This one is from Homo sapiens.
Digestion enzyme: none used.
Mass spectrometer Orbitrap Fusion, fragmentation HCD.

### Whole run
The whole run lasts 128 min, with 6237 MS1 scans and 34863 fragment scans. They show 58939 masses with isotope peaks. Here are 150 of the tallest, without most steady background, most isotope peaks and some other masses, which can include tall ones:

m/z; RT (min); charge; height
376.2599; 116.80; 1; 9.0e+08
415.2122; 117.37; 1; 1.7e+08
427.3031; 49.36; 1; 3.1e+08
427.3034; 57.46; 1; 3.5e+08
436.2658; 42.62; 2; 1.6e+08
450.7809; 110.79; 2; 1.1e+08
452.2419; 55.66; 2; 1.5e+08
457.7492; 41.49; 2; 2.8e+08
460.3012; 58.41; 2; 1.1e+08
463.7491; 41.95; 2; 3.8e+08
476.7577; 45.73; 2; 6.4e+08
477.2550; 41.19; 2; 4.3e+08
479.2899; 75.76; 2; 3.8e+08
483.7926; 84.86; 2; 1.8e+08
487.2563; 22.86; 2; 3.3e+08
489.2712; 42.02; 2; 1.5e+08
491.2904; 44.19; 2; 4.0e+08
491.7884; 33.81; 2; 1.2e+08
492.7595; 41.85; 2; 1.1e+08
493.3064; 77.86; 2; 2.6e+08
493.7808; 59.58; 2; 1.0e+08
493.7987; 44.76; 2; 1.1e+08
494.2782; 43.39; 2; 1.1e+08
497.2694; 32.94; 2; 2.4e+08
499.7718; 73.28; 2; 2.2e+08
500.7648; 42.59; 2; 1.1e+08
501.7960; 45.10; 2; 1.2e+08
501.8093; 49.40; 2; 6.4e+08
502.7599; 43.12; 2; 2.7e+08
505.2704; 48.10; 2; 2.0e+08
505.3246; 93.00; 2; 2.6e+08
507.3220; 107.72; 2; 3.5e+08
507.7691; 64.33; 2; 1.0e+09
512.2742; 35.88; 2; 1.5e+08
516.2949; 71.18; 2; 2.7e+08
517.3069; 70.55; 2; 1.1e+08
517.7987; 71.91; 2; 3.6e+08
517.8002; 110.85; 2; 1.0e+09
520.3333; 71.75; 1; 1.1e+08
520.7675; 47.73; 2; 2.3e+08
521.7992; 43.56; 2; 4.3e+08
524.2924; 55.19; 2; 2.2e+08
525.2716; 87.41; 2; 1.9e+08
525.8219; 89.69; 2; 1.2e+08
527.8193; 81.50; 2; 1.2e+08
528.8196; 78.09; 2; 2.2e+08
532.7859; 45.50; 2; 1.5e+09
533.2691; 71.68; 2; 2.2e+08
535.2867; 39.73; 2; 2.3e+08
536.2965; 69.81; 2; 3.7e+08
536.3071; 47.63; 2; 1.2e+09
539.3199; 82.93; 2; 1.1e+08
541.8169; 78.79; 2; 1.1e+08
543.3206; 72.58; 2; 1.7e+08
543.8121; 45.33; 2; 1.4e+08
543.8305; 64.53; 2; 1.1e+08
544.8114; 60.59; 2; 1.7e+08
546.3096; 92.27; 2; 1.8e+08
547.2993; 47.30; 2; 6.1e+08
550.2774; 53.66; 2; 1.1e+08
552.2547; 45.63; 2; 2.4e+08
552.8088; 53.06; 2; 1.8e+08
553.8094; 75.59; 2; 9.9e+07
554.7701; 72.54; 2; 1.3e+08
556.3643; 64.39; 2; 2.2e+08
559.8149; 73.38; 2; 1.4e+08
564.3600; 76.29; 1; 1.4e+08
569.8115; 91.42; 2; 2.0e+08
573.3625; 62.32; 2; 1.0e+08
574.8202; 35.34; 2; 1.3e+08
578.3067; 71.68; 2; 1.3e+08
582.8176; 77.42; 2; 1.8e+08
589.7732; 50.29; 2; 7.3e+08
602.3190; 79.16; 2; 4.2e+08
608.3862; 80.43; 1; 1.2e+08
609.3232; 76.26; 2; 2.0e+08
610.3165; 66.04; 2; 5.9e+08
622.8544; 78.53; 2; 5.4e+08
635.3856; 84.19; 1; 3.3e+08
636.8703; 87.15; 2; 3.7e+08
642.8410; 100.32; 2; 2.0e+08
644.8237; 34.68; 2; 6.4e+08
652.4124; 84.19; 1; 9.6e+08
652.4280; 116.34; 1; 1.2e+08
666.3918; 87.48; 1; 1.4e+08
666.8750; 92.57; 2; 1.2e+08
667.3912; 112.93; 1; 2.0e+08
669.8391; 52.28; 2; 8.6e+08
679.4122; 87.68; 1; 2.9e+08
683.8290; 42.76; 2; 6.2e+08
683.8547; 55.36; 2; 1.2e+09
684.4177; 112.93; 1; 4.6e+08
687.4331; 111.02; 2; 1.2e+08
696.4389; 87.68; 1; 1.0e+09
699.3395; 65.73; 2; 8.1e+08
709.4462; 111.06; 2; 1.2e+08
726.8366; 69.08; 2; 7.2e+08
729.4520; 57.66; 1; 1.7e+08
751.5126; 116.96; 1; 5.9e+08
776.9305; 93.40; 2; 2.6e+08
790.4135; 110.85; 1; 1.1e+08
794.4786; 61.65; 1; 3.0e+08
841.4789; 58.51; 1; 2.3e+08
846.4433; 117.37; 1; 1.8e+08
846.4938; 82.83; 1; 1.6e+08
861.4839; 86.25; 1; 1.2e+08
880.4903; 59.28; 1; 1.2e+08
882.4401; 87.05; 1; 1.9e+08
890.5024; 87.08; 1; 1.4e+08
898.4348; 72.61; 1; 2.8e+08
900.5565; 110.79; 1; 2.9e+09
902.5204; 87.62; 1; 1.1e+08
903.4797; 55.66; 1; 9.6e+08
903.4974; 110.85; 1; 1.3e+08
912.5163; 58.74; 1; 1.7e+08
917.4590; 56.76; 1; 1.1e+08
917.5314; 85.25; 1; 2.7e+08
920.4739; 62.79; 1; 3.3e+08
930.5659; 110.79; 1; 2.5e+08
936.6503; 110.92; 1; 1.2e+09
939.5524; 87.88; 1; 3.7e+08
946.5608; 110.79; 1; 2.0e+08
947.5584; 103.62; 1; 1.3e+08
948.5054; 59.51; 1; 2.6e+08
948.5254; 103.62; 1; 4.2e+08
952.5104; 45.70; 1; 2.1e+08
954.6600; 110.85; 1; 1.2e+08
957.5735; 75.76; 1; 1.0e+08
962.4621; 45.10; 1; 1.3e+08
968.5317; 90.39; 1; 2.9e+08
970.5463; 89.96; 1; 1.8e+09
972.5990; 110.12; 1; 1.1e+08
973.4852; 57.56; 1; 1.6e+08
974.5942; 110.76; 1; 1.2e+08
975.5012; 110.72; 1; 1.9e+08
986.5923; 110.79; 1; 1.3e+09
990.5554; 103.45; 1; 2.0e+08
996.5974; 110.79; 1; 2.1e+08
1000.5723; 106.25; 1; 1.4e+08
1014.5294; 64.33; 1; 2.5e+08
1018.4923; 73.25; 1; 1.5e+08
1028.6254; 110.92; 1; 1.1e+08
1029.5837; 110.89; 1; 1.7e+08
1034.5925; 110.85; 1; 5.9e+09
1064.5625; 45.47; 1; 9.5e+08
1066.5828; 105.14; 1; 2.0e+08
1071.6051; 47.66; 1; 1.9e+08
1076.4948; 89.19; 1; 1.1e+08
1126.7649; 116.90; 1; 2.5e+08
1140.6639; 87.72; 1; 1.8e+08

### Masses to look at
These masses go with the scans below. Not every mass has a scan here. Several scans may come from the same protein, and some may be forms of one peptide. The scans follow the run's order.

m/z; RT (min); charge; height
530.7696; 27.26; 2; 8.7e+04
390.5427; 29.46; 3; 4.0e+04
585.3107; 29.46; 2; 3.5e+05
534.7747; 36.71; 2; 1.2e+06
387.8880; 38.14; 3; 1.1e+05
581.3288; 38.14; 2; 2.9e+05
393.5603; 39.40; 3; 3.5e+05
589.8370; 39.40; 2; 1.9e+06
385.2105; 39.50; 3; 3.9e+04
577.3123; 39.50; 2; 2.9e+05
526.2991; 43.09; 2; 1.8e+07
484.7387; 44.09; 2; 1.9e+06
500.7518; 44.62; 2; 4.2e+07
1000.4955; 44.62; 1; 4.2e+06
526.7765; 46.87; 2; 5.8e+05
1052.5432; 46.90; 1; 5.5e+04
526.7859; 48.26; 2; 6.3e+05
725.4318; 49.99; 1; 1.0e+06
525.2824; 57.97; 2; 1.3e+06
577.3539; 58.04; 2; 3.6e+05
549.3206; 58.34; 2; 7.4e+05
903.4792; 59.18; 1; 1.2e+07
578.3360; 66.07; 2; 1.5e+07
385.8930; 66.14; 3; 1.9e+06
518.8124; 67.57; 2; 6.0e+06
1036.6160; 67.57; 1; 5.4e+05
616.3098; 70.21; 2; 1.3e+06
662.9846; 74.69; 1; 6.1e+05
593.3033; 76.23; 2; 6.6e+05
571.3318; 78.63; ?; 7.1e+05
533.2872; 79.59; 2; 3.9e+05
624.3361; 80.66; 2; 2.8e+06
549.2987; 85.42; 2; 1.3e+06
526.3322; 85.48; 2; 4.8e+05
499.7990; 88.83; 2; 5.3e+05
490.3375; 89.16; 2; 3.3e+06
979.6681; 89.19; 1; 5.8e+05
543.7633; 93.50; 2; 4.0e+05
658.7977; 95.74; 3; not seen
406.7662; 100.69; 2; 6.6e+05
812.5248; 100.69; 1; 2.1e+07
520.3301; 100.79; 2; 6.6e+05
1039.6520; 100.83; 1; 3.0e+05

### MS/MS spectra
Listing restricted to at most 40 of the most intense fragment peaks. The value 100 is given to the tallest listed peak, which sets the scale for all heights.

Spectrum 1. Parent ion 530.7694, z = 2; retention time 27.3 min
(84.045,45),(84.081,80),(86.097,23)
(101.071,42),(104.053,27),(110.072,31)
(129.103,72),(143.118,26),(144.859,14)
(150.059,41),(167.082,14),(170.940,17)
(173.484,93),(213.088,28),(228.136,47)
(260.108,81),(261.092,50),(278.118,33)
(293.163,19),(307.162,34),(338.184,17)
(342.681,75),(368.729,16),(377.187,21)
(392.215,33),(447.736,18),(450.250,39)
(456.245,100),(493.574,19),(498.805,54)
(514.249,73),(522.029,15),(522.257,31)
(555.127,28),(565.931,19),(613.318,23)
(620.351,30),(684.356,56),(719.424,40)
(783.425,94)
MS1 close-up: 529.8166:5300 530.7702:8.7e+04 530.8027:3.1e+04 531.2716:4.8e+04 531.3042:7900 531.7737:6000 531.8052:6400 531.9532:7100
Identified fragments: imm(Q-NH3) = 84.045 | imm(K-NH3) = 84.081 | imm(Q) = 101.071 | imm(M) = 104.053 | imm(H) = 110.072 | y1 = 150.059 | internal-VQ = 228.136 | y2-H2O = 260.108 | y2-NH3 = 261.092 | y2 = 278.118 | b5 2+ = 307.162 | internal-THV = 338.184 | b6 2+ = 342.681 | b3 = 377.187 | b7 2+ = 392.215 | b8-NH3 2+ = 447.736 | b4-CH4SO = 450.250 | b8 2+ = 456.245 | b4 = 514.249 | precursor-NH3 2+ = 522.257 | b5 = 613.318 | b6 = 684.356 | b7-CH4SO = 719.424 | b7 = 783.425
Possible identities:
1) KM(ox)THVAVQM (prob. 0.85)
2) KMTH(ox)VAVQM (prob. 0.15)
Source protein: Spermatogenesis-associated serine-rich protein 2 (SPATS2, Q86XZ4)

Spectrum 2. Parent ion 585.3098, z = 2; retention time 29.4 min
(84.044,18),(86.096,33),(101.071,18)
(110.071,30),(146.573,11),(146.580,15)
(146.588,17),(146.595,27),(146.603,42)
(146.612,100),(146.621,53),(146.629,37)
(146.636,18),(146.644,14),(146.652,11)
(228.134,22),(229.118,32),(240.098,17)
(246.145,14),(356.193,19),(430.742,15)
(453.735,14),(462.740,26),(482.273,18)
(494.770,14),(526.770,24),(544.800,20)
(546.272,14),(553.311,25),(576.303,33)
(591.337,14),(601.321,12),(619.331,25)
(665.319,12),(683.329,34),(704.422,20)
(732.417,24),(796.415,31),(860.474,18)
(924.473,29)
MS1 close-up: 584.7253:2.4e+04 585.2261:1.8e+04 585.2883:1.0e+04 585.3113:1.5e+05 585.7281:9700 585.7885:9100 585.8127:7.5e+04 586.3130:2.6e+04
Identified fragments: imm(E-H2O) = 84.044 | imm(L/I) = 86.096 | imm(Q) = 101.071 | imm(H) = 110.071 | y2-H2O = 228.134 | y2-NH3 = 229.118 | y2 = 246.145 | y3-H2O = 356.193 | b7-H2O 2+ = 453.735 | b7 2+ = 462.740 | b4-CH4SO = 482.273 | b8 2+ = 526.770 | b4 = 546.272 | precursor-CH4SO 2+ = 553.311 | precursor-H2O 2+ = 576.303 | b5-CH4SO = 619.331 | b5-H2O = 665.319 | b5 = 683.329 | b6-CH4SO = 732.417 | b6 = 796.415 | b7-CH4SO = 860.474 | b7 = 924.473
Possible identities:
1) EM(ox)LRHIQQV (prob. 0.99)
Source protein: Nuclear pore complex protein Nup98-Nup96 (NUP98, P52948)

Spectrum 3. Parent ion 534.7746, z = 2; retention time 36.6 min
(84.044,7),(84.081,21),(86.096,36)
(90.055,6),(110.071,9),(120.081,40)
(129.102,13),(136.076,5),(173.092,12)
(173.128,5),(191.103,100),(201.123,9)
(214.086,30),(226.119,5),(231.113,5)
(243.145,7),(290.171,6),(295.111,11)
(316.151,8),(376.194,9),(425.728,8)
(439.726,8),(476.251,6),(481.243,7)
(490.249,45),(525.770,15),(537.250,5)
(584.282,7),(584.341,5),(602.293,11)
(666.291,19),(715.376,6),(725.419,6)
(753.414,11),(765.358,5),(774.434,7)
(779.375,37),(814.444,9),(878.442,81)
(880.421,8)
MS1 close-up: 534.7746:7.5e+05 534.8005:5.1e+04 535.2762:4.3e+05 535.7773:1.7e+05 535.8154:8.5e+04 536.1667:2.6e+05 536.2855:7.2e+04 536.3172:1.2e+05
Identified fragments: imm(E-H2O) = 84.044 | imm(K-NH3) = 84.081 | imm(L/I) = 86.096 | y1 = 90.055 | imm(F) = 120.081 | y2-H2O = 173.092 | internal-VT-CO = 173.128 | y2 = 191.103 | internal-VT = 201.123 | b2-CH4SO = 231.113 | internal-NK = 243.145 | y3 = 290.171 | b2 = 295.111 | b7 2+ = 439.726 | b8-H2O 2+ = 481.243 | b8 2+ = 490.249 | precursor-H2O 2+ = 525.770 | b4 = 537.250 | b5-CH4SO = 602.293 | b5 = 666.291 | b6-CH4SO = 715.376 | y7 = 774.434 | b6 = 779.375 | b7-CH4SO = 814.444 | b7 = 878.442
Possible identities:
1) FM(ox)NKEIVTA (prob. 0.99)
Source protein: tRNA (cytosine(72)-C(5))-methyltransferase NSUN6 (NSUN6, Q8TEA1)

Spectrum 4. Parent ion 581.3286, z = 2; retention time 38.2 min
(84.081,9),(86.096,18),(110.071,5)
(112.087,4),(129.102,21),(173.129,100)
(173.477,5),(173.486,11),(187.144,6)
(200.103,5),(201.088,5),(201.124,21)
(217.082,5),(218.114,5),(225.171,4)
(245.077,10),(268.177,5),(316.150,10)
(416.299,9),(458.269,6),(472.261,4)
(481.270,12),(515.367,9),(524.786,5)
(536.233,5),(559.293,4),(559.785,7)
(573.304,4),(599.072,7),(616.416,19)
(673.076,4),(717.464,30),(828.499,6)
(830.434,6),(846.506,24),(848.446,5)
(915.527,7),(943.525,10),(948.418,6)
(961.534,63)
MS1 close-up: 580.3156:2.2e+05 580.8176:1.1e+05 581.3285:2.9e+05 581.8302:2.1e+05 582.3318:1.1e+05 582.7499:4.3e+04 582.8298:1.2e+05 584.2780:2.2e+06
Identified fragments: imm(K-NH3) = 84.081 | imm(L/I) = 86.096 | imm(R-NH3) = 112.087 | a2 = 173.129 | b2 = 201.124 | internal-DE-CO = 217.082 | internal-DE = 245.077 | b3 = 316.150 | y3 = 416.299 | y8-H2O 2+ = 472.261 | y8 2+ = 481.270 | y4 = 515.367 | y5 = 616.416 | y6 = 717.464 | y7-H2O = 828.499 | y7 = 846.506 | y8-H2O = 943.525 | y8 = 961.534
Possible identities:
1) SLDETTVRKL (prob. 0.99)
Source protein: Protein ENL (MLLT1, Q03111)

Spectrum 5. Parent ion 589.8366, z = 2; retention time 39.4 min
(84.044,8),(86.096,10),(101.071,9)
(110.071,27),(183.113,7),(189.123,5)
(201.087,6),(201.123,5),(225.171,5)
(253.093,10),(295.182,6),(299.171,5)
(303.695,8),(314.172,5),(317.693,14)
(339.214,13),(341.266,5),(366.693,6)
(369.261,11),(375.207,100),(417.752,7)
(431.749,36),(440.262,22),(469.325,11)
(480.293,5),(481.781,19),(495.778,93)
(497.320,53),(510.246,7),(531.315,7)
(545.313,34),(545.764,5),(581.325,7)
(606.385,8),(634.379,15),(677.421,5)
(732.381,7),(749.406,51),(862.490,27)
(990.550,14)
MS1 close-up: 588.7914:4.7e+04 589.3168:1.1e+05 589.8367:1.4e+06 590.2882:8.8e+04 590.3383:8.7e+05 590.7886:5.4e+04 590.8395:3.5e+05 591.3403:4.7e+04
Identified fragments: imm(Q-NH3) = 84.044 | imm(L/I) = 86.096 | imm(Q) = 101.071 | imm(H) = 110.071 | y2 = 189.123 | internal-HD = 253.093 | y3-H2O = 299.171 | b5 2+ = 317.693 | a3 = 341.266 | b6-NH3 2+ = 366.693 | b3 = 369.261 | b6 2+ = 375.207 | b7 2+ = 431.749 | a4 = 469.325 | b4-NH3 = 480.293 | b8 2+ = 495.778 | b4 = 497.320 | b9 2+ = 545.313 | precursor-NH3 2+ = 581.325 | a5 = 606.385 | b5 = 634.379 | b6-NH3 = 732.381 | b6 = 749.406 | b7 = 862.490 | b8 = 990.550
Possible identities:
1) RLVQHDLQVA (prob. 0.99)
Source protein: Coiled-coil domain-containing protein 50 (CCDC50, Q8IVM0)

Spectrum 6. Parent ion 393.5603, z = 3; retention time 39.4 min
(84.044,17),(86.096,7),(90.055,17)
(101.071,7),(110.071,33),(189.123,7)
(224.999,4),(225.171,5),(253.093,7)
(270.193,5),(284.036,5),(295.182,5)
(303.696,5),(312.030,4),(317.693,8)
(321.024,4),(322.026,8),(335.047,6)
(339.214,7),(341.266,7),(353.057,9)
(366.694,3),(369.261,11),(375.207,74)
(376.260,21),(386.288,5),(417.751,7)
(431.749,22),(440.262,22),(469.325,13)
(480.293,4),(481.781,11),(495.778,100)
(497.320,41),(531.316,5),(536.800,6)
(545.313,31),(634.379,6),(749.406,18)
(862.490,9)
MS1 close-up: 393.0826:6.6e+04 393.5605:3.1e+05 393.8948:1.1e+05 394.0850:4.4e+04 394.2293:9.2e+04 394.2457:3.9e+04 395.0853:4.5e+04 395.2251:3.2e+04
The same neutral mass as scan 5, at another charge and at about the same time. Shared peaks include that scan's b5 2+, b6, b6 2+, b7, b7 2+, b8 2+, b9 2+ and y2.
Identified fragments: imm(Q-NH3) = 84.044 | imm(L/I) = 86.096 | y1 = 90.055 | imm(Q) = 101.071 | imm(H) = 110.071 | y2 = 189.123 | internal-HD = 253.093 | b2 = 270.193 | b5 2+ = 317.693 | a3 = 341.266 | b6-NH3 2+ = 366.694 | b3 = 369.261 | b6 2+ = 375.207 | b7 2+ = 431.749 | a4 = 469.325 | b4-NH3 = 480.293 | b8 2+ = 495.778 | b4 = 497.320 | b9-NH3 2+ = 536.800 | b9 2+ = 545.313 | b5 = 634.379 | b6 = 749.406 | b7 = 862.490
Possible identities:
1) RLVQHDLQVA (prob. 0.99)
Source protein: Coiled-coil domain-containing protein 50 (CCDC50, Q8IVM0)

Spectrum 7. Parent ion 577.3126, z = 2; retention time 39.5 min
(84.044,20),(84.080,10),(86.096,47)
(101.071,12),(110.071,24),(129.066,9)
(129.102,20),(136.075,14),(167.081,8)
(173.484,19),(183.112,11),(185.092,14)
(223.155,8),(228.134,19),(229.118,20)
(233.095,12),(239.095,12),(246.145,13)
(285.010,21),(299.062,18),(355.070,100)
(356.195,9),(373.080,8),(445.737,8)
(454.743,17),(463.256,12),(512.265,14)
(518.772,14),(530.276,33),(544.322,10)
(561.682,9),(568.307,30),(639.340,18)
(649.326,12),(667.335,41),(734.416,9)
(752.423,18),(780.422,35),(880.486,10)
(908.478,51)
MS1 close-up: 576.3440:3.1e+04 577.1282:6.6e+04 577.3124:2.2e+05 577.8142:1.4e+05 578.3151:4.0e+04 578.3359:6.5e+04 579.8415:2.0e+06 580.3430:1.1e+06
Compared with scan 2, the neutral mass is about 15.99 Da lighter. The peaks in common include that scan's y2. Moved by the same mass, divided by the ion's charge: scan 2's b4 to 530.276, b5 to 667.335, b6 to 780.422, b7 to 908.478, b7 2+ to 454.743.
Identified fragments: imm(E-H2O) = 84.044 | imm(L/I) = 86.096 | imm(Q) = 101.071 | imm(H) = 110.071 | y2-H2O = 228.134 | y2-NH3 = 229.118 | a2 = 233.095 | y2 = 246.145 | y3-H2O = 356.195 | b7-H2O 2+ = 445.737 | b7 2+ = 454.743 | b4-H2O = 512.265 | b8 2+ = 518.772 | b4 = 530.276 | precursor-H2O 2+ = 568.307 | a5 = 639.340 | b5-H2O = 649.326 | b5 = 667.335 | a6 = 752.423 | b6 = 780.422 | a7 = 880.486 | b7 = 908.478
Possible identities:
1) EMLRHIQQV (prob. 0.99)
Source protein: Nuclear pore complex protein Nup98-Nup96 (NUP98, P52948)

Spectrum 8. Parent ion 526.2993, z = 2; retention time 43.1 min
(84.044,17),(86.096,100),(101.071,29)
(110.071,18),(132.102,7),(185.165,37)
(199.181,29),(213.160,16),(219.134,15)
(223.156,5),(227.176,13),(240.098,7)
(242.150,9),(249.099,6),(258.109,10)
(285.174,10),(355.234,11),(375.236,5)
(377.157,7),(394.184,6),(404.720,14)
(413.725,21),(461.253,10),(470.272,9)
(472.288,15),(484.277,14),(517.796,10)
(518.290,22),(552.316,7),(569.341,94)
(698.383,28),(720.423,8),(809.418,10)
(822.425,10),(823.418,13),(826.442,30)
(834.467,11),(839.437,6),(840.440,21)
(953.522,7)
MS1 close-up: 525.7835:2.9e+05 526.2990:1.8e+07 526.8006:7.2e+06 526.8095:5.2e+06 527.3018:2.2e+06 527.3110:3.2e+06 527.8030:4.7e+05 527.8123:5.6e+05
Identified fragments: imm(Q-NH3) = 84.044 | imm(L/I) = 86.096 | imm(Q) = 101.071 | imm(H) = 110.071 | y1 = 132.102 | a2 = 185.165 | b2 = 213.160 | y2 = 219.134 | internal-QQH = 394.184 | y7-NH3 = 822.425 | y7 = 839.437
Possible identities:
1) VLQQHINSL (prob. 0.80)
2) IVQAGNLHSL (prob. 0.10)
Source protein: Nuclear pore complex protein Nup98-Nup96 (NUP98, P52948), if the peptide is right
Apparently also in the isolation window: LLQEPPRTV (2+, m/z 526.81): b2 = 227.176 | b3 = 355.234 | y3 = 375.236 | y4 = 472.288 | b4 = 484.277 | y5 = 569.341 | y6 = 698.383 | y7 = 826.442

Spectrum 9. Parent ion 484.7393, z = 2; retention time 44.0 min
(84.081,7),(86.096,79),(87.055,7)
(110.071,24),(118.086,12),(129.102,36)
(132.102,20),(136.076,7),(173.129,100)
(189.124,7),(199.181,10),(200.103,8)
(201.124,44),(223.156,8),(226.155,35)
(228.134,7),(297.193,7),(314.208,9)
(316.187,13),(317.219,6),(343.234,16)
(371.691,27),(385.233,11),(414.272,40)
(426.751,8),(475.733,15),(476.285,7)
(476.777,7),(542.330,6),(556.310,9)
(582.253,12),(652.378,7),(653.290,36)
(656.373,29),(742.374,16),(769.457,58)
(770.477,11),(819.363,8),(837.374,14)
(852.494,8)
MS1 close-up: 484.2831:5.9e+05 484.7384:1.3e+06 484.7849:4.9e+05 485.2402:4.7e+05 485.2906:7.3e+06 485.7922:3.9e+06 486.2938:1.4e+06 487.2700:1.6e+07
Identified fragments: imm(L/I) = 86.096 | imm(H) = 110.071 | y1 = 132.102 | a2 = 173.129 | b2 = 201.124 | y3 = 316.187 | precursor-H2O 2+ = 475.733 | b5 = 582.253 | b6 = 653.290 | b8-H2O = 819.363 | b8 = 837.374
Possible identities:
1) SLDHEAPSL (prob. 0.95)
Source protein: Zinc finger CCCH domain-containing protein 3 (ZC3H3, Q8IXZ2)
Apparently also in the isolation window: SLLNQPKAV (2+, m/z 485.29): y1 = 118.086 | y2 = 189.124 | b3 = 314.208 | y3 = 317.219 | y4 = 414.272 | y5 = 542.330 | b5 = 556.310 | y6 = 656.373 | y7 = 769.457 | b8 = 852.494

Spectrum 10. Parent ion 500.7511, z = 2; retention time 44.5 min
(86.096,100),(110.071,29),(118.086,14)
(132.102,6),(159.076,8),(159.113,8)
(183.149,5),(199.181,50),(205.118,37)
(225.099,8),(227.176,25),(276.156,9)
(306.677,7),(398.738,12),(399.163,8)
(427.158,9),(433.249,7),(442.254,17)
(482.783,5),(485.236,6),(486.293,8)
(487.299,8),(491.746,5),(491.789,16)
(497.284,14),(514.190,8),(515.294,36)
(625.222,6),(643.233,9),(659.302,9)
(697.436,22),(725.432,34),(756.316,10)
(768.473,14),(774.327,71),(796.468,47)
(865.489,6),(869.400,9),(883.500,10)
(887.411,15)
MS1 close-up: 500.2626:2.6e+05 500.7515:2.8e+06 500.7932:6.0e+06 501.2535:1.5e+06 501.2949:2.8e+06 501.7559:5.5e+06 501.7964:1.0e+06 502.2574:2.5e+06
Identified fragments: imm(L/I) = 86.096 | imm(H) = 110.071 | y1 = 132.102 | a2 = 199.181 | internal-SH = 225.099 | b2 = 227.176 | internal-SSHS = 399.163 | internal-DSSH = 427.158 | y4 = 485.236 | precursor-H2O 2+ = 491.746 | y6 = 659.302 | y7-H2O = 756.316 | y7 = 774.327 | b8 = 869.400 | y8 = 887.411
Possible identities:
1) LLDSSHSEL (prob. 0.99)
Source protein: Protein PML (PML, P29590)

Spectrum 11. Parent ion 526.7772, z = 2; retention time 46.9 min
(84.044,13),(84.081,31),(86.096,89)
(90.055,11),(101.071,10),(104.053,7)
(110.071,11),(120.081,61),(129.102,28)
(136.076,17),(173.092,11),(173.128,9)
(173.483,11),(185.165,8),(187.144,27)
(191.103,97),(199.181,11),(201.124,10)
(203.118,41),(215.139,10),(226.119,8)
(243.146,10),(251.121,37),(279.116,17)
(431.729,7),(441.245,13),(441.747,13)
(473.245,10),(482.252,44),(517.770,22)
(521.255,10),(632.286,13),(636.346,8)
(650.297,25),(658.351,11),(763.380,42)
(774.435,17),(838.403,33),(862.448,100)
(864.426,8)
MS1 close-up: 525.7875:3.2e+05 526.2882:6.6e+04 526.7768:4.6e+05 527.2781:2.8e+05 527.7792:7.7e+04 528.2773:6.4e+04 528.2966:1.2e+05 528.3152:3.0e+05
Against scan 3, this peptide measures about 15.99 Da lighter. The peaks in common include that scan's y1, y2 and y7. Moved by the same mass: scan 3's b2 to 279.116, b4 to 521.255, b5 to 650.297, b6 to 763.380, b7 to 862.448.
Identified fragments: imm(E-H2O) = 84.044 | imm(K-NH3) = 84.081 | imm(L/I) = 86.096 | y1 = 90.055 | imm(M) = 104.053 | imm(F) = 120.081 | y2-H2O = 173.092 | internal-VT-CO = 173.128 | y2 = 191.103 | internal-VT = 201.124 | internal-NK = 243.146 | a2 = 251.121 | b2 = 279.116 | b7 2+ = 431.729 | b8-H2O 2+ = 473.245 | b8 2+ = 482.252 | precursor-H2O 2+ = 517.770 | b4 = 521.255 | b5-H2O = 632.286 | b5 = 650.297 | b6 = 763.380 | y7 = 774.435 | b7 = 862.448
Possible identities:
1) FMNKEIVTA (prob. 0.99)
Source protein: tRNA (cytosine(72)-C(5))-methyltransferase NSUN6 (NSUN6, Q8TEA1)

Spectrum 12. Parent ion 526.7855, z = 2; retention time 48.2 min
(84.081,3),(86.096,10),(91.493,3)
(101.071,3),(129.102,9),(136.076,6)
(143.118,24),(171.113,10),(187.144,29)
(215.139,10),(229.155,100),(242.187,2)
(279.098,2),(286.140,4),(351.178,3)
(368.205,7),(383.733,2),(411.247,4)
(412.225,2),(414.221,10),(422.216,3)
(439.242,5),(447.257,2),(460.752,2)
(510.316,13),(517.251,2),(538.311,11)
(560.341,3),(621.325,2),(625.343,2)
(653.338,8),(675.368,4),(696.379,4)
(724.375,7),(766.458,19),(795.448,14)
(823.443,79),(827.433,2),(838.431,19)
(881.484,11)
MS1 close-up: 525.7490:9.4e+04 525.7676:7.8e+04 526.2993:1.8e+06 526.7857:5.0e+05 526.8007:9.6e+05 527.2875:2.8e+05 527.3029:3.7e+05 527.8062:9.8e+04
Identified fragments: imm(K-NH3) = 84.081 | imm(L/I) = 86.096 | imm(Q) = 101.071 | imm(Y) = 136.076 | a2 = 187.144 | b2 = 215.139 | y4 = 447.257 | y5 = 560.341 | y6 = 675.368 | y7 = 838.431
Possible identities:
1) TLYDLKTQA (prob. 0.99)
Source protein: Transcriptional regulator ATRX (ATRX, P46100)
Apparently also in the isolation window: AVDPNRAVPL (2+, m/z 526.30): b2 = 171.113 | y2 = 229.155 | b3 = 286.140 | b6 = 653.338 | b7 = 724.375 | y7 = 766.458 | b8 = 823.443 | y8 = 881.484

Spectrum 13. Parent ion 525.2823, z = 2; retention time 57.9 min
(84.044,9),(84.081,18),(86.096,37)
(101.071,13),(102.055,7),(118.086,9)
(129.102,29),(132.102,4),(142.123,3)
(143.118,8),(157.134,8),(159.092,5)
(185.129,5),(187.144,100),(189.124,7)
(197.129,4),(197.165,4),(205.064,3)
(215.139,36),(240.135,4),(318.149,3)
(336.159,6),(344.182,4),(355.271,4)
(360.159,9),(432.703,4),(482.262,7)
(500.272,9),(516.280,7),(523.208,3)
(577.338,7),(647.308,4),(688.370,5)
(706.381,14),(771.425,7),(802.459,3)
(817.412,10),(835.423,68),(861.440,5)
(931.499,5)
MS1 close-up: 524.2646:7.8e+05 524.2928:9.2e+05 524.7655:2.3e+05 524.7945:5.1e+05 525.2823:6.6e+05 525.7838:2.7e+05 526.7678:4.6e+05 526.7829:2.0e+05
Identified fragments: imm(E-H2O) = 84.044 | imm(K-NH3) = 84.081 | imm(L/I) = 86.096 | imm(E) = 102.055 | y1 = 132.102 | a2 = 187.144 | y2 = 189.124 | b2-H2O = 197.129 | internal-M(ox)G = 205.064 | b2 = 215.139 | y3-H2O = 318.149 | y3 = 336.159 | b3 = 344.182 | internal-LEEK = 500.272 | precursor-H2O 2+ = 516.280 | y5 = 577.338 | y6-H2O = 688.370 | y6 = 706.381 | y7-CH4SO = 771.425 | y7-H2O = 817.412 | y7 = 835.423 | b7 = 861.440
Possible identities:
1) TLEEKIM(ox)GL (prob. 0.99)
Source protein: TATA-binding protein-associated factor 172 (BTAF1, O14981)

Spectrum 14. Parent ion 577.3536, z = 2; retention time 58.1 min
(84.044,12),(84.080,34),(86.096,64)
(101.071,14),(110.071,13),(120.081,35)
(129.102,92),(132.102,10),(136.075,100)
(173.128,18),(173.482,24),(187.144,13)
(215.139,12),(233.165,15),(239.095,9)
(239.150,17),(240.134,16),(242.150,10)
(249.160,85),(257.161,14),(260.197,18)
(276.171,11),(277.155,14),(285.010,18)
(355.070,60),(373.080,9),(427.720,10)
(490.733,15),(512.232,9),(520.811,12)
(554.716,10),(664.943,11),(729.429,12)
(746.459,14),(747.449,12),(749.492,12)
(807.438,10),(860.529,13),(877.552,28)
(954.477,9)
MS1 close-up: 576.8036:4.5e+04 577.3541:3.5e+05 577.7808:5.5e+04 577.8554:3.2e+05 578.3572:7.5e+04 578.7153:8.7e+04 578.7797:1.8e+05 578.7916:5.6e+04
Identified fragments: imm(Q-NH3) = 84.044 | imm(K-NH3) = 84.080 | imm(L/I) = 86.096 | imm(Q) = 101.071 | imm(F) = 120.081 | y1 = 132.102 | imm(Y) = 136.075 | internal-TL-CO = 187.144 | internal-TL = 215.139 | internal-IQ = 242.150 | a2 = 249.160 | internal-QK = 257.161 | y2 = 260.197 | internal-FK = 276.171 | b2 = 277.155 | b6-H2O = 729.429 | y6 = 749.492 | y7-NH3 = 860.529 | y7 = 877.552
Possible identities:
1) YIQKTLFKI (prob. 0.99)
Source protein: Long-chain-fatty-acid--CoA ligase 4 (ACSL4, O60488)

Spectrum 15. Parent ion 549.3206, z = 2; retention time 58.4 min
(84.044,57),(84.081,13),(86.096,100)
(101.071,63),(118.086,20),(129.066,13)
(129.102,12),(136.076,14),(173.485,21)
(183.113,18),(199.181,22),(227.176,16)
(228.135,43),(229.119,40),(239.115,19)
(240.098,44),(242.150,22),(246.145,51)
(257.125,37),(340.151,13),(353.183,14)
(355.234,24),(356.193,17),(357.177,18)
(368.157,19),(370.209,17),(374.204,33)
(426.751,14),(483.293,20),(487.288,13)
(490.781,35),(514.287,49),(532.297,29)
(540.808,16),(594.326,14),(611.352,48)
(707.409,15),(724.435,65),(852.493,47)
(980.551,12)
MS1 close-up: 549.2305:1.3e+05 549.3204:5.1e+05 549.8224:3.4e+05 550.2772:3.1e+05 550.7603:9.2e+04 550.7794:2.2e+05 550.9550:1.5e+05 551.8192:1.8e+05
Identified fragments: imm(Q-NH3) = 84.044 | imm(L/I) = 86.096 | imm(Q) = 101.071 | y1 = 118.086 | a2 = 199.181 | b2 = 227.176 | y2-H2O = 228.135 | y2-NH3 = 229.119 | internal-LQ = 242.150 | y2 = 246.145 | internal-QQ = 257.125 | b3 = 355.234 | y3-H2O = 356.193 | y3-NH3 = 357.177 | internal-LQQ = 370.209 | y3 = 374.204 | b4 = 483.293 | y4 = 487.288 | precursor-NH3 2+ = 540.808 | b5-NH3 = 594.326 | b5 = 611.352 | b6-NH3 = 707.409 | b6 = 724.435 | b7 = 852.493 | b8 = 980.551
Possible identities:
1) LLQQQIQQV (prob. 0.99)
Source protein: Transcription factor SOX-13 (SOX13, Q9UN79)

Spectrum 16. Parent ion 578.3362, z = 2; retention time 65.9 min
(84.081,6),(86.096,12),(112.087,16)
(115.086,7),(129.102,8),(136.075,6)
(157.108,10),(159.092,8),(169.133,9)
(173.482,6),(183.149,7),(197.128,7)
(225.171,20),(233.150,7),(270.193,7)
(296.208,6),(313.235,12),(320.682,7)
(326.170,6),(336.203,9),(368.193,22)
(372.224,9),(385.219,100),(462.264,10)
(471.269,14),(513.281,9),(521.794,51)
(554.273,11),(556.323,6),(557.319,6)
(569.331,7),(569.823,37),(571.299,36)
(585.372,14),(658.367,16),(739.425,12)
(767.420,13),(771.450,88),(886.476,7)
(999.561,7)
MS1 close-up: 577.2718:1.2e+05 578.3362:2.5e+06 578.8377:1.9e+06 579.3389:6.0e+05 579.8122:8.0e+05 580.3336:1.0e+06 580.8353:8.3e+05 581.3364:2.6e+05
Identified fragments: imm(L/I) = 86.096 | imm(R-NH3) = 112.087 | imm(W) = 159.092 | internal-PV-CO = 169.133 | internal-PV = 197.128 | y2 = 233.150 | b2 = 270.193 | b5-NH3 2+ = 326.170 | b3-NH3 = 368.193 | y3-NH3 = 372.224 | b3 = 385.219 | b7 2+ = 462.264 | b4-NH3 = 554.273 | precursor-H2O 2+ = 569.331 | precursor-NH3 2+ = 569.823 | b4 = 571.299 | y5 = 585.372 | a6 = 739.425 | b6 = 767.420 | y6 = 771.450 | y7 = 886.476 | y8 = 999.561
Possible identities:
1) RLDWPVRTL (prob. 0.99)
Source protein: THO complex subunit 3 (THOC3, Q96J01)

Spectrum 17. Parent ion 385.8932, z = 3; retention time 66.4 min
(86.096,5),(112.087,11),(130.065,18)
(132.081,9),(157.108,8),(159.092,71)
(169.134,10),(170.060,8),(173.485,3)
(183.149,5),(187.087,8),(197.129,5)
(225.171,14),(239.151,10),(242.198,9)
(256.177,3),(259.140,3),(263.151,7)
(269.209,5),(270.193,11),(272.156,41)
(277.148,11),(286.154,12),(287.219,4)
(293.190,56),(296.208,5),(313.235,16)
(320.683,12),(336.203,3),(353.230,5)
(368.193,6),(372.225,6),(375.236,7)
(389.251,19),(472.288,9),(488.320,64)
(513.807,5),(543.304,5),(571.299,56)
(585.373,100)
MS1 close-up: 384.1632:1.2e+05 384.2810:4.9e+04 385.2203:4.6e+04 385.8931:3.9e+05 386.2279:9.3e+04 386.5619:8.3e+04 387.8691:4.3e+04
Same neutral mass as scan 16, in a different charge state and at about the same time. Recurring here: that scan's b2, b4 and y5.
Identified fragments: imm(L/I) = 86.096 | imm(R-NH3) = 112.087 | imm(W) = 159.092 | internal-PV-CO = 169.134 | internal-PV = 197.129 | a2 = 242.198 | internal-VR = 256.177 | b2 = 270.193 | b4-H2O 2+ = 277.148 | b4 2+ = 286.154 | y5 2+ = 293.190 | internal-PVR = 353.230 | b3-NH3 = 368.193 | y3-NH3 = 372.225 | y3 = 389.251 | y4 = 488.320 | a4 = 543.304 | b4 = 571.299 | y5 = 585.373
Possible identities:
1) RLDWPVRTL (prob. 0.99)
Source protein: THO complex subunit 3 (THOC3, Q96J01)

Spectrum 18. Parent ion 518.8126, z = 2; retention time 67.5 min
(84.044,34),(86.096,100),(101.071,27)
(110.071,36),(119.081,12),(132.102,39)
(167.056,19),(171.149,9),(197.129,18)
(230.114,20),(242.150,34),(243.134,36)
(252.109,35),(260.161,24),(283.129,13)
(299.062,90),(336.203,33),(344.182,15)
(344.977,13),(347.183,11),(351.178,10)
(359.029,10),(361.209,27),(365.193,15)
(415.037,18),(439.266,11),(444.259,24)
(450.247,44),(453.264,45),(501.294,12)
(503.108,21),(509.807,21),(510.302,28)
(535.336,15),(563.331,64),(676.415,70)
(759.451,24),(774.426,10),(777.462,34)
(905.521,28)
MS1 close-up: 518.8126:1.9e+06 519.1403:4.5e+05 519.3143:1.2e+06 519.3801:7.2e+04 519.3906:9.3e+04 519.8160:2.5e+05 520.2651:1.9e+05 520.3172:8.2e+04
Identified fragments: imm(Q-NH3) = 84.044 | imm(L/I) = 86.096 | imm(Q) = 101.071 | imm(H) = 110.071 | y1 = 132.102 | a2 = 171.149 | internal-TQ = 230.114 | y2-H2O = 242.150 | y2-NH3 = 243.134 | internal-HN = 252.109 | y2 = 260.161 | b3 = 336.203 | y3-NH3 = 344.182 | internal-VHN = 351.178 | y3 = 361.209 | internal-HNI = 365.193 | b8-H2O 2+ = 444.259 | b4 = 450.247 | b8 2+ = 453.264 | precursor-H2O 2+ = 509.807 | precursor-NH3 2+ = 510.302 | a5 = 535.336 | b5 = 563.331 | b6 = 676.415 | b7-H2O = 759.451 | b7 = 777.462 | b8 = 905.521
Possible identities:
1) VVHNILTQL (prob. 0.99)
Source protein: Sp110 nuclear body protein (SP110, Q9HB58)

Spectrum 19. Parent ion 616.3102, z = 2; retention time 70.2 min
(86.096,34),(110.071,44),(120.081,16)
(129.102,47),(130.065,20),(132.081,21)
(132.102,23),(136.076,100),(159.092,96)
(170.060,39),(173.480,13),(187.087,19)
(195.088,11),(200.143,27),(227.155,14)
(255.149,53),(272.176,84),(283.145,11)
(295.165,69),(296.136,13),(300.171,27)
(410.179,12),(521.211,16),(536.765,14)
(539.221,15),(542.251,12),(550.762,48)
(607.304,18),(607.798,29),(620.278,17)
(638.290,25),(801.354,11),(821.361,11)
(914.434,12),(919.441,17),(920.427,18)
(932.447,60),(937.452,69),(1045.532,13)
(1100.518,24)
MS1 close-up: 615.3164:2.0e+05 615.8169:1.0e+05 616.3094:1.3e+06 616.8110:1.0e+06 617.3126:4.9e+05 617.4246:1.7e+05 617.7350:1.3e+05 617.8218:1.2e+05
Identified fragments: imm(L/I) = 86.096 | imm(H) = 110.071 | y1 = 132.102 | imm(Y) = 136.076 | imm(W) = 159.092 | internal-GH = 195.088 | a2 = 272.176 | y2 = 295.165 | internal-GHT = 296.136 | b2 = 300.171 | b9-NH3 2+ = 542.251 | b9 2+ = 550.762 | precursor-H2O 2+ = 607.304 | precursor-NH3 2+ = 607.798 | b7-NH3 = 821.361 | y8-H2O = 914.434 | b8-H2O = 919.441 | b8-NH3 = 920.427 | y8 = 932.447 | b8 = 937.452 | y9 = 1045.532 | b9 = 1100.518
Possible identities:
1) WLNEGHTVYL (prob. 0.90)
Source protein: Leukotriene A-4 hydrolase (LTA4H, P09960)

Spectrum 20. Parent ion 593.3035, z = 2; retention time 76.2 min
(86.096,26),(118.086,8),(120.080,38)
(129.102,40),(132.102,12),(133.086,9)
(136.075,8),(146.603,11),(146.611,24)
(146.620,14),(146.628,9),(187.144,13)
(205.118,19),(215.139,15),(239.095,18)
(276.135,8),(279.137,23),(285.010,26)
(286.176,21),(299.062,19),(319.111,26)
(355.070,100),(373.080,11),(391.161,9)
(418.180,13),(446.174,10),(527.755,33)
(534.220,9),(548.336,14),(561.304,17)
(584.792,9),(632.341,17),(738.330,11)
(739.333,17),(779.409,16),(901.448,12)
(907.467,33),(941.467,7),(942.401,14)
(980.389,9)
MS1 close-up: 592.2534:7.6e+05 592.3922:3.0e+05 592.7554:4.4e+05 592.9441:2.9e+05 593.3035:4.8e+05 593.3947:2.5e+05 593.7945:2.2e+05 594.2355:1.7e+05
Identified fragments: imm(L/I) = 86.096 | imm(F) = 120.080 | y1 = 132.102 | y2-CH4SO = 215.139 | y2 = 279.137 | internal-FQD = 391.161 | b8 2+ = 527.755 | precursor-CH4SO 2+ = 561.304 | precursor-NH3 2+ = 584.792 | b5 = 632.341 | b6 = 779.409 | b7 = 907.467
Possible identities:
1) KLFQDFQM(ox)L (prob. 0.99)
Source protein: Transcriptional regulator ATRX (ATRX, P46100)

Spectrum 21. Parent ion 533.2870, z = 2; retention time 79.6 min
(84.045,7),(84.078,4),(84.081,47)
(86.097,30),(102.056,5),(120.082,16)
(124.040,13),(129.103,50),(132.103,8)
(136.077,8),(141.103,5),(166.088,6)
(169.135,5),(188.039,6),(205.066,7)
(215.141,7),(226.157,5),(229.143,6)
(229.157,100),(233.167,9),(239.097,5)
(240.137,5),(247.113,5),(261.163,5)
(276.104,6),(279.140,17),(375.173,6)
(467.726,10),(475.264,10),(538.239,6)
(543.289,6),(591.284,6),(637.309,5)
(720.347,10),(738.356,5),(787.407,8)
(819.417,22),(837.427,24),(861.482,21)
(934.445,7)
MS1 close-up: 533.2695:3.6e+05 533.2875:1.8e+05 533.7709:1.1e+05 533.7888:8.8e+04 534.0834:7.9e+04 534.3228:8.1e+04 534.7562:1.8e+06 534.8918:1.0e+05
Identified fragments: imm(Q-NH3) = 84.045 | imm(L/I) = 86.097 | y1 = 132.103 | imm(Y) = 136.077 | y2 = 229.157 | b2 = 247.113 | internal-M(ox)Q = 276.104 | b3 = 375.173 | b4 = 538.239 | b5 = 637.309 | b6-H2O = 720.347 | b6 = 738.356 | b7-H2O = 819.417 | b7 = 837.427
Possible identities:
1) VM(ox)QYVTVPL (prob. 0.99)
Source protein: MAP7 domain-containing protein 3 (MAP7D3, Q8IWC1)
Apparently also in the isolation window: FLESNPVM(ox)I (2+, m/z 533.27): b2 = 261.163 | y2 = 279.140 | y4 = 475.264 | b5 = 591.284 | b7 = 787.407 | b8 = 934.445

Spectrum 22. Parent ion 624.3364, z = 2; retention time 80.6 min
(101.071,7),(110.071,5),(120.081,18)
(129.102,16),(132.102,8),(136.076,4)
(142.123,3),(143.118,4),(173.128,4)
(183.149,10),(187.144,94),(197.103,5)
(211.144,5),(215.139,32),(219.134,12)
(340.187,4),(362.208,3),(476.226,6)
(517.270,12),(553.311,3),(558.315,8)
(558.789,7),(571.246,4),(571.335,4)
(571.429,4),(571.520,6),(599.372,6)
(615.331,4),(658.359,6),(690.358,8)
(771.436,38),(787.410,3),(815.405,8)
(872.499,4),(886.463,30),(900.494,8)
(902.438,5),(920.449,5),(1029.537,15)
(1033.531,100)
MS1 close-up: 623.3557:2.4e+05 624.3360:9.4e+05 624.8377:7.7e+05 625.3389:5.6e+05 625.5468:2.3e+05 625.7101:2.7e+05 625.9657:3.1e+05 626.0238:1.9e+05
Identified fragments: imm(F) = 120.081 | y1 = 132.102 | internal-PI-CO = 183.149 | a2 = 187.144 | internal-PI = 211.144 | b2 = 215.139 | y2 = 219.134 | internal-PIE = 340.187 | b3 = 362.208 | internal-FDGR = 476.226 | y9 2+ = 517.270 | y5 = 558.315 | b10 2+ = 558.789 | precursor-H2O 2+ = 615.331 | b6 = 690.358 | y7 = 771.436 | b7 = 787.410 | a8 = 872.499 | y8 = 886.463 | b8 = 900.494 | b9 = 1029.537 | y9 = 1033.531
Possible identities:
1) TLFDGRPIESL (prob. 0.99)
Source protein: F-box-like/WD repeat-containing protein TBL1XR1 (TBL1XR1, Q9BZK7)

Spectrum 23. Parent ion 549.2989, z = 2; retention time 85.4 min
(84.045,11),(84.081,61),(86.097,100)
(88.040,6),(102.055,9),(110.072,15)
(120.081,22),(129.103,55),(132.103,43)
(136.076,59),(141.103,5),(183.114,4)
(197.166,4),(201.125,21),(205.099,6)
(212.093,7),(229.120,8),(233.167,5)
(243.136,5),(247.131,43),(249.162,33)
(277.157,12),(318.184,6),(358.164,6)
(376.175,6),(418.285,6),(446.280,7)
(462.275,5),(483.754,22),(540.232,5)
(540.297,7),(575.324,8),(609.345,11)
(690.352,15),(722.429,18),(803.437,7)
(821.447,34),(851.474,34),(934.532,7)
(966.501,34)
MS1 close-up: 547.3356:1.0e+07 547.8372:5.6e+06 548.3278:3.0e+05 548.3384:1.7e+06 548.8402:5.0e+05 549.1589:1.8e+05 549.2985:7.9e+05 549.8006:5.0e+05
Identified fragments: imm(E-H2O) = 84.045 | imm(K-NH3) = 84.081 | imm(L/I) = 86.097 | imm(D) = 88.040 | imm(E) = 102.055 | imm(F) = 120.081 | y1 = 132.103 | imm(Y) = 136.076 | internal-GF = 205.099 | y2-H2O = 229.120 | internal-LE = 243.136 | y2 = 247.131 | a2 = 249.162 | b2 = 277.157 | internal-GFL = 318.184 | y3-H2O = 358.164 | y3 = 376.175 | internal-LKGF = 446.280 | b4 = 462.275 | b8 2+ = 483.754 | precursor-H2O 2+ = 540.297 | b5 = 609.345 | b6 = 722.429 | y7-H2O = 803.437 | y7 = 821.447 | b7 = 851.474 | y8 = 934.532 | b8 = 966.501
Possible identities:
1) YLKGFLEDL (prob. 0.90)
2) YLFKGLEDL (prob. 0.10)
Source protein: Nuclear pore complex protein Nup98-Nup96 (NUP98, P52948)

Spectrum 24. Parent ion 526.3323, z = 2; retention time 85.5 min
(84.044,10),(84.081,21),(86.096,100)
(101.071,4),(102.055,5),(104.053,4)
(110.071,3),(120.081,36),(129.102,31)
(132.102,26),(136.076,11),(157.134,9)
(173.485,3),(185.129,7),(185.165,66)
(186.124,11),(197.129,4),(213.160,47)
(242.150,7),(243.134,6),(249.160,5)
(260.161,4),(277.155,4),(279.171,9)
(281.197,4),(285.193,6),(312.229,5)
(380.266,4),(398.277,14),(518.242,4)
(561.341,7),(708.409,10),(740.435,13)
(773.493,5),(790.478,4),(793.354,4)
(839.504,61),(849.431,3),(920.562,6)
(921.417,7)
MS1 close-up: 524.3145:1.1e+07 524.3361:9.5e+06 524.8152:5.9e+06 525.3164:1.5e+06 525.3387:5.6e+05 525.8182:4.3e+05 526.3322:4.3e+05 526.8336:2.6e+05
Identified fragments: imm(K-NH3) = 84.081 | imm(L/I) = 86.096 | imm(F) = 120.081 | y1 = 132.102 | imm(Y) = 136.076 | a2 = 185.165 | internal-GK = 186.124 | b2 = 213.160 | internal-IY-CO = 249.160 | internal-IY = 277.155 | y2 = 279.171 | internal-VGK = 285.193 | b3 = 312.229 | internal-IVGK = 398.277 | y6 = 740.435 | b7 = 773.493 | y7 = 839.504 | b8 = 920.562
Possible identities:
1) VIVGKIYFL (prob. 0.99)
Source protein: Vacuolar protein sorting-associated protein 26B (VPS26B, Q4G0F5) (or a close relative)

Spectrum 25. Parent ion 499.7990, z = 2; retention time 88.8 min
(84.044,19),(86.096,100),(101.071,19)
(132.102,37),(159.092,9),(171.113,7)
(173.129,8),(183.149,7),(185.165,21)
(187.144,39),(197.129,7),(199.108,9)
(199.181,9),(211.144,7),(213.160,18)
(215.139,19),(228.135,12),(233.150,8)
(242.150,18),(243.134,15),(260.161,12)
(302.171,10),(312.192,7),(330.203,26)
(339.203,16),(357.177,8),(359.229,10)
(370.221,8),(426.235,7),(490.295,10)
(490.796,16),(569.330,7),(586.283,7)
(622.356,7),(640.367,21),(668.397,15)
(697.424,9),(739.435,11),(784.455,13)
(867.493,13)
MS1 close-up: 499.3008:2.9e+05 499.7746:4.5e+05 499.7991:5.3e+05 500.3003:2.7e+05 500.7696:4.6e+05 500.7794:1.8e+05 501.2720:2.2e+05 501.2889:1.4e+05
Identified fragments: imm(Q-NH3) = 84.044 | imm(L/I) = 86.096 | imm(Q) = 101.071 | y1 = 132.102 | internal-PL-CO = 183.149 | a2 = 187.144 | b2-H2O = 197.129 | internal-PL = 211.144 | b2 = 215.139 | internal-QV = 228.135 | y2-H2O = 242.150 | y2-NH3 = 243.134 | y2 = 260.161 | b3 = 302.171 | internal-PLQ = 339.203 | y3 = 359.229 | internal-SPLQ = 426.235 | precursor-H2O 2+ = 490.796 | b6-H2O = 622.356 | b6 = 640.367 | y6 = 697.424 | b7 = 739.435 | y7 = 784.455 | b8 = 867.493
Possible identities:
1) TLSPLQVQL (prob. 0.99)
Source protein: TATA-binding protein-associated factor 172 (BTAF1, O14981)

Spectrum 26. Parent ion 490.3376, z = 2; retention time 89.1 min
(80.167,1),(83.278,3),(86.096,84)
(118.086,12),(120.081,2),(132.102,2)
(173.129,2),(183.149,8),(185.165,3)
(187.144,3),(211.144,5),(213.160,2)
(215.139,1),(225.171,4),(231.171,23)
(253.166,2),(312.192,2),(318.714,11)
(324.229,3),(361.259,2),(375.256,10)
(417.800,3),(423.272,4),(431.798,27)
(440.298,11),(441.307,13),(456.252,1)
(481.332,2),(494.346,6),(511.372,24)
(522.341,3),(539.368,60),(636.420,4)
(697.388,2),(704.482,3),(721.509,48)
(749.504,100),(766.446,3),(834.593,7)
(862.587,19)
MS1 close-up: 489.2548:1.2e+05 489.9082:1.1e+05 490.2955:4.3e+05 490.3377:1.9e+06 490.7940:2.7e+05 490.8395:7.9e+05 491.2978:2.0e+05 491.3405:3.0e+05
Identified fragments: imm(L/I) = 86.096 | y1 = 118.086 | internal-PI-CO = 183.149 | internal-PI = 211.144 | y2-H2O = 213.160 | y2 = 231.171 | b2-NH3 = 253.166 | b6 2+ = 318.714 | internal-PII = 324.229 | b7 2+ = 375.256 | b4-NH3 = 423.272 | b8 2+ = 431.798 | b4 = 440.298 | y4 = 441.307 | precursor-H2O 2+ = 481.332 | a5 = 511.372 | b5-NH3 = 522.341 | b5 = 539.368 | b6 = 636.420 | a7 = 721.509 | b7 = 749.504 | a8 = 834.593 | b8 = 862.587
Possible identities:
1) RLLGVPIIV (prob. 0.99)
Source protein: Probable RNA-binding protein 23 (RBM23, Q86U06)

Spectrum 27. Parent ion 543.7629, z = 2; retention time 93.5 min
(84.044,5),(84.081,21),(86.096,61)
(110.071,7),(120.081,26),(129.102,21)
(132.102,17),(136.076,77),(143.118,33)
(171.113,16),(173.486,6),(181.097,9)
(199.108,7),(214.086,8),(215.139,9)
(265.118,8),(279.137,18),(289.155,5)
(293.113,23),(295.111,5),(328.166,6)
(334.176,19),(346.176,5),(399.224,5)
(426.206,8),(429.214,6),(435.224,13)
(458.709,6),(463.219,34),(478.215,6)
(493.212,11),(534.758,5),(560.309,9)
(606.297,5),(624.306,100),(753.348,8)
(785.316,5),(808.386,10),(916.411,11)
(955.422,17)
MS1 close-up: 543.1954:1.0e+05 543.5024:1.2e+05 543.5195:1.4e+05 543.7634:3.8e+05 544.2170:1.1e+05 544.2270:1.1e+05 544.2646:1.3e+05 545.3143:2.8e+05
Identified fragments: imm(E-H2O) = 84.044 | imm(L/I) = 86.096 | imm(F) = 120.081 | y1 = 132.102 | imm(Y) = 136.076 | a2 = 143.118 | b2 = 171.113 | internal-PT-H2O = 181.097 | internal-PT = 199.108 | y2-CH4SO = 215.139 | internal-YE-CO = 265.118 | y2 = 279.137 | internal-YE = 293.113 | internal-FM(ox) = 295.111 | internal-PTF-H2O = 328.166 | b3 = 334.176 | internal-PTF = 346.176 | y3 = 426.206 | a4 = 435.224 | b4 = 463.219 | internal-PTFM(ox) = 493.212 | precursor-H2O 2+ = 534.758 | y5-CH4SO = 560.309 | y5-H2O = 606.297 | y5 = 624.306 | y6 = 753.348 | b7 = 808.386 | y7 = 916.411 | b8 = 955.422
Possible identities:
1) GLYEPTFM(ox)I (prob. 0.99)
Source protein: Mitochondrial glutathione transporter SLC25A40 (SLC25A40, Q8TBP6)

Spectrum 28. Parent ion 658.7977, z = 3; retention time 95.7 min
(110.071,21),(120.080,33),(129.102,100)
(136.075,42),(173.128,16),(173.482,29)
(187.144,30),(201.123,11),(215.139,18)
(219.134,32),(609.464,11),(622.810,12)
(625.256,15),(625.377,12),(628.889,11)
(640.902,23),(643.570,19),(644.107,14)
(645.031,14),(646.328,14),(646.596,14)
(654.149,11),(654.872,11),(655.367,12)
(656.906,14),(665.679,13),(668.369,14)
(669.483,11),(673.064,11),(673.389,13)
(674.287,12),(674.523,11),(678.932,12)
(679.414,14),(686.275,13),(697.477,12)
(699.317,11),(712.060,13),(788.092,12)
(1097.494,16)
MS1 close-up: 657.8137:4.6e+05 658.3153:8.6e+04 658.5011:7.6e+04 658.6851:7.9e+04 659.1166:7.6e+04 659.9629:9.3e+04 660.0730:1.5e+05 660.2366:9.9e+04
Identified fragments: none made
Possible identities: unassigned

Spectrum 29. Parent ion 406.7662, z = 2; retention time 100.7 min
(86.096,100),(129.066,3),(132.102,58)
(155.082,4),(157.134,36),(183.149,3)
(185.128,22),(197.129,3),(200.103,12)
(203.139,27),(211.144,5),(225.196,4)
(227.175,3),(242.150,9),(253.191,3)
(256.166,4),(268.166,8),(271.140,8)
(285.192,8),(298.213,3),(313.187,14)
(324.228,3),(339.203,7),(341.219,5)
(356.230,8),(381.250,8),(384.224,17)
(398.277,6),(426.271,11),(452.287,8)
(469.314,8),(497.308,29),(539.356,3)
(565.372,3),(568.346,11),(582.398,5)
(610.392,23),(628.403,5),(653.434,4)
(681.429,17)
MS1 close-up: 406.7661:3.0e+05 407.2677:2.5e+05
Identified fragments: imm(L/I) = 86.096 | internal-AG = 129.066 | y1 = 132.102 | a2 = 157.134 | b2 = 185.128 | internal-AGA = 200.103 | y2 = 203.139 | internal-LL = 227.175 | internal-LAG = 242.150 | b3 = 256.166 | a4 = 285.192 | y3-H2O = 298.213 | b4 = 313.187 | a5 = 356.230 | b5 = 384.224 | a6 = 469.314 | b6 = 497.308 | a7 = 582.398 | b7 = 610.392 | y7 = 628.403 | a8 = 653.434 | b8 = 681.429
Possible identities:
1) ALAGALLAL (prob. 0.90)
Source protein: Beta-3 adrenergic receptor (ADRB3, P13945)

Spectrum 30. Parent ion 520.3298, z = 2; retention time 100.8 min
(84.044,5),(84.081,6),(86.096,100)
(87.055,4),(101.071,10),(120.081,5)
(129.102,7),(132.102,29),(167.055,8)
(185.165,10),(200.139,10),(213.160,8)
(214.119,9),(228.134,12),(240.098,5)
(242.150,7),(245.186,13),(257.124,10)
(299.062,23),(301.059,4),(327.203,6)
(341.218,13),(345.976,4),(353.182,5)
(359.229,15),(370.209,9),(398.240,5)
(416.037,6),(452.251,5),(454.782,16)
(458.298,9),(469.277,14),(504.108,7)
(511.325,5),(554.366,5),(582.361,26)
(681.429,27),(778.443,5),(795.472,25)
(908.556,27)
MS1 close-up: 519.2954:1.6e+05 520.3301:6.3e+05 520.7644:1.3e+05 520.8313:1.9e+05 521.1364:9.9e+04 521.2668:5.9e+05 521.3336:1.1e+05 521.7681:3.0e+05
Identified fragments: imm(Q-NH3) = 84.044 | imm(L/I) = 86.096 | imm(N) = 87.055 | imm(Q) = 101.071 | y1 = 132.102 | a2 = 185.165 | internal-NL-CO = 200.139 | b2 = 213.160 | internal-VN = 214.119 | internal-NL = 228.134 | internal-LQ = 242.150 | y2 = 245.186 | internal-QQ = 257.124 | internal-IVN = 327.203 | b3 = 341.218 | y3 = 359.229 | internal-LQQ = 370.209 | b4-NH3 = 452.251 | y4 = 458.298 | b4 = 469.277 | precursor-H2O 2+ = 511.325 | a5 = 554.366 | b5 = 582.361 | b6 = 681.429 | b7-NH3 = 778.443 | b7 = 795.472 | b8 = 908.556
Possible identities:
1) VLQQIVNLI (prob. 0.99)
Source protein: Protein ENL (MLLT1, Q03111)

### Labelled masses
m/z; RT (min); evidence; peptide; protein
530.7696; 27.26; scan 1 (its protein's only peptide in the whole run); KM(ox)THVAVQM (site uncertain); SPATS2 (rests on one peptide)
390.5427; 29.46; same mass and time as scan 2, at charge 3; EM(ox)LRHIQQV; NUP98
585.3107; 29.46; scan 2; EM(ox)LRHIQQV; NUP98
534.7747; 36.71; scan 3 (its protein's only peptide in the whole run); FM(ox)NKEIVTA; NSUN6 (rests on one peptide)
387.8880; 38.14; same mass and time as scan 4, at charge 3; SLDETTVRKL; MLLT1
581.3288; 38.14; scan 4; SLDETTVRKL; MLLT1
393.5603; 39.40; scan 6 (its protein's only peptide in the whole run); RLVQHDLQVA; CCDC50 (rests on one peptide)
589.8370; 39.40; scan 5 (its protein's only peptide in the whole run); RLVQHDLQVA; CCDC50 (rests on one peptide)
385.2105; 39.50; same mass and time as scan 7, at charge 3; EMLRHIQQV; NUP98
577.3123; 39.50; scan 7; EMLRHIQQV; NUP98
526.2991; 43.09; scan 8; VLQQHINSL (uncertain); NUP98, if the peptide is right
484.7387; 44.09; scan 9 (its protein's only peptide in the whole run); SLDHEAPSL; ZC3H3 (rests on one peptide)
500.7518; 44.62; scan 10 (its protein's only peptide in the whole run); LLDSSHSEL; PML (rests on one peptide)
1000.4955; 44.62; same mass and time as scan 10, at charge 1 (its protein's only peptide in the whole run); LLDSSHSEL; PML (rests on one peptide)
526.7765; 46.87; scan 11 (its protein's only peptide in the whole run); FMNKEIVTA; NSUN6 (rests on one peptide)
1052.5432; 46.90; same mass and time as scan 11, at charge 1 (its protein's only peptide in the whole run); FMNKEIVTA; NSUN6 (rests on one peptide)
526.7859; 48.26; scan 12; TLYDLKTQA; ATRX
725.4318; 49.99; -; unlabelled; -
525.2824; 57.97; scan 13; TLEEKIM(ox)GL; BTAF1
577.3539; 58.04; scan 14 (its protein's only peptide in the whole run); YIQKTLFKI; ACSL4 (rests on one peptide)
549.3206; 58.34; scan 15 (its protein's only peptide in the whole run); LLQQQIQQV; SOX13 (rests on one peptide)
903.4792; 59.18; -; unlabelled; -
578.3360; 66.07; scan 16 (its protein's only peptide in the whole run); RLDWPVRTL; THOC3 (rests on one peptide)
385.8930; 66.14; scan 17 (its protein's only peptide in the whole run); RLDWPVRTL; THOC3 (rests on one peptide)
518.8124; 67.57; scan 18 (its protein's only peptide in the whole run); VVHNILTQL; SP110 (rests on one peptide)
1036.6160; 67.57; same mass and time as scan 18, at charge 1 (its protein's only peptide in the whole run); VVHNILTQL; SP110 (rests on one peptide)
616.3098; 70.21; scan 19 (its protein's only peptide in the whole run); WLNEGHTVYL; LTA4H (rests on one peptide)
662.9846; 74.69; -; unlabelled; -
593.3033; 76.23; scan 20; KLFQDFQM(ox)L; ATRX
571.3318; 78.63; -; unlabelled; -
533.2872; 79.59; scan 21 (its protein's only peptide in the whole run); VM(ox)QYVTVPL; MAP7D3 (rests on one peptide)
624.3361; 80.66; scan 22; TLFDGRPIESL; TBL1XR1
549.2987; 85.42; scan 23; YLKGFLEDL; NUP98
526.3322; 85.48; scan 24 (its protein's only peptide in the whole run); VIVGKIYFL; VPS26B (or a close relative) (rests on one peptide)
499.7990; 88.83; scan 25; TLSPLQVQL; BTAF1
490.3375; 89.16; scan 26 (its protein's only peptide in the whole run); RLLGVPIIV; RBM23 (rests on one peptide)
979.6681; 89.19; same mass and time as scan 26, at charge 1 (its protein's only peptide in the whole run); RLLGVPIIV; RBM23 (rests on one peptide)
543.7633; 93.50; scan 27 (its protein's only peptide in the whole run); GLYEPTFM(ox)I; SLC25A40 (rests on one peptide)
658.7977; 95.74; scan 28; unlabelled; -
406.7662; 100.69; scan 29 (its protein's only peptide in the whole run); ALAGALLAL; ADRB3 (rests on one peptide)
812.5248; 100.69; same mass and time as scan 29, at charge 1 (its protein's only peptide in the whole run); ALAGALLAL; ADRB3 (rests on one peptide)
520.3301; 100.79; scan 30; VLQQIVNLI; MLLT1
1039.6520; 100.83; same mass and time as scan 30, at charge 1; VLQQIVNLI; MLLT1

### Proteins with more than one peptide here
- Scans 2, 7 and 23: 2 peptides of Nuclear pore complex protein Nup98-Nup96 (NUP98, P52948). These scans cover residues 1666-1674 and 1701-1709 of its 1817 residues. Scan 8 may belong here too.
- Scans 4 and 30: 2 peptides of Protein ENL (MLLT1, Q03111). These scans cover residues 514-522 and 541-550 of its 559 residues.
- Scans 12 and 20: 2 peptides of Transcriptional regulator ATRX (ATRX, P46100). These scans cover residues 763-771 and 1871-1879 of its 2492 residues.
- Scans 13 and 25: 2 peptides of TATA-binding protein-associated factor 172 (BTAF1, O14981). These scans cover residues 1523-1531 and 1759-1767 of its 1849 residues.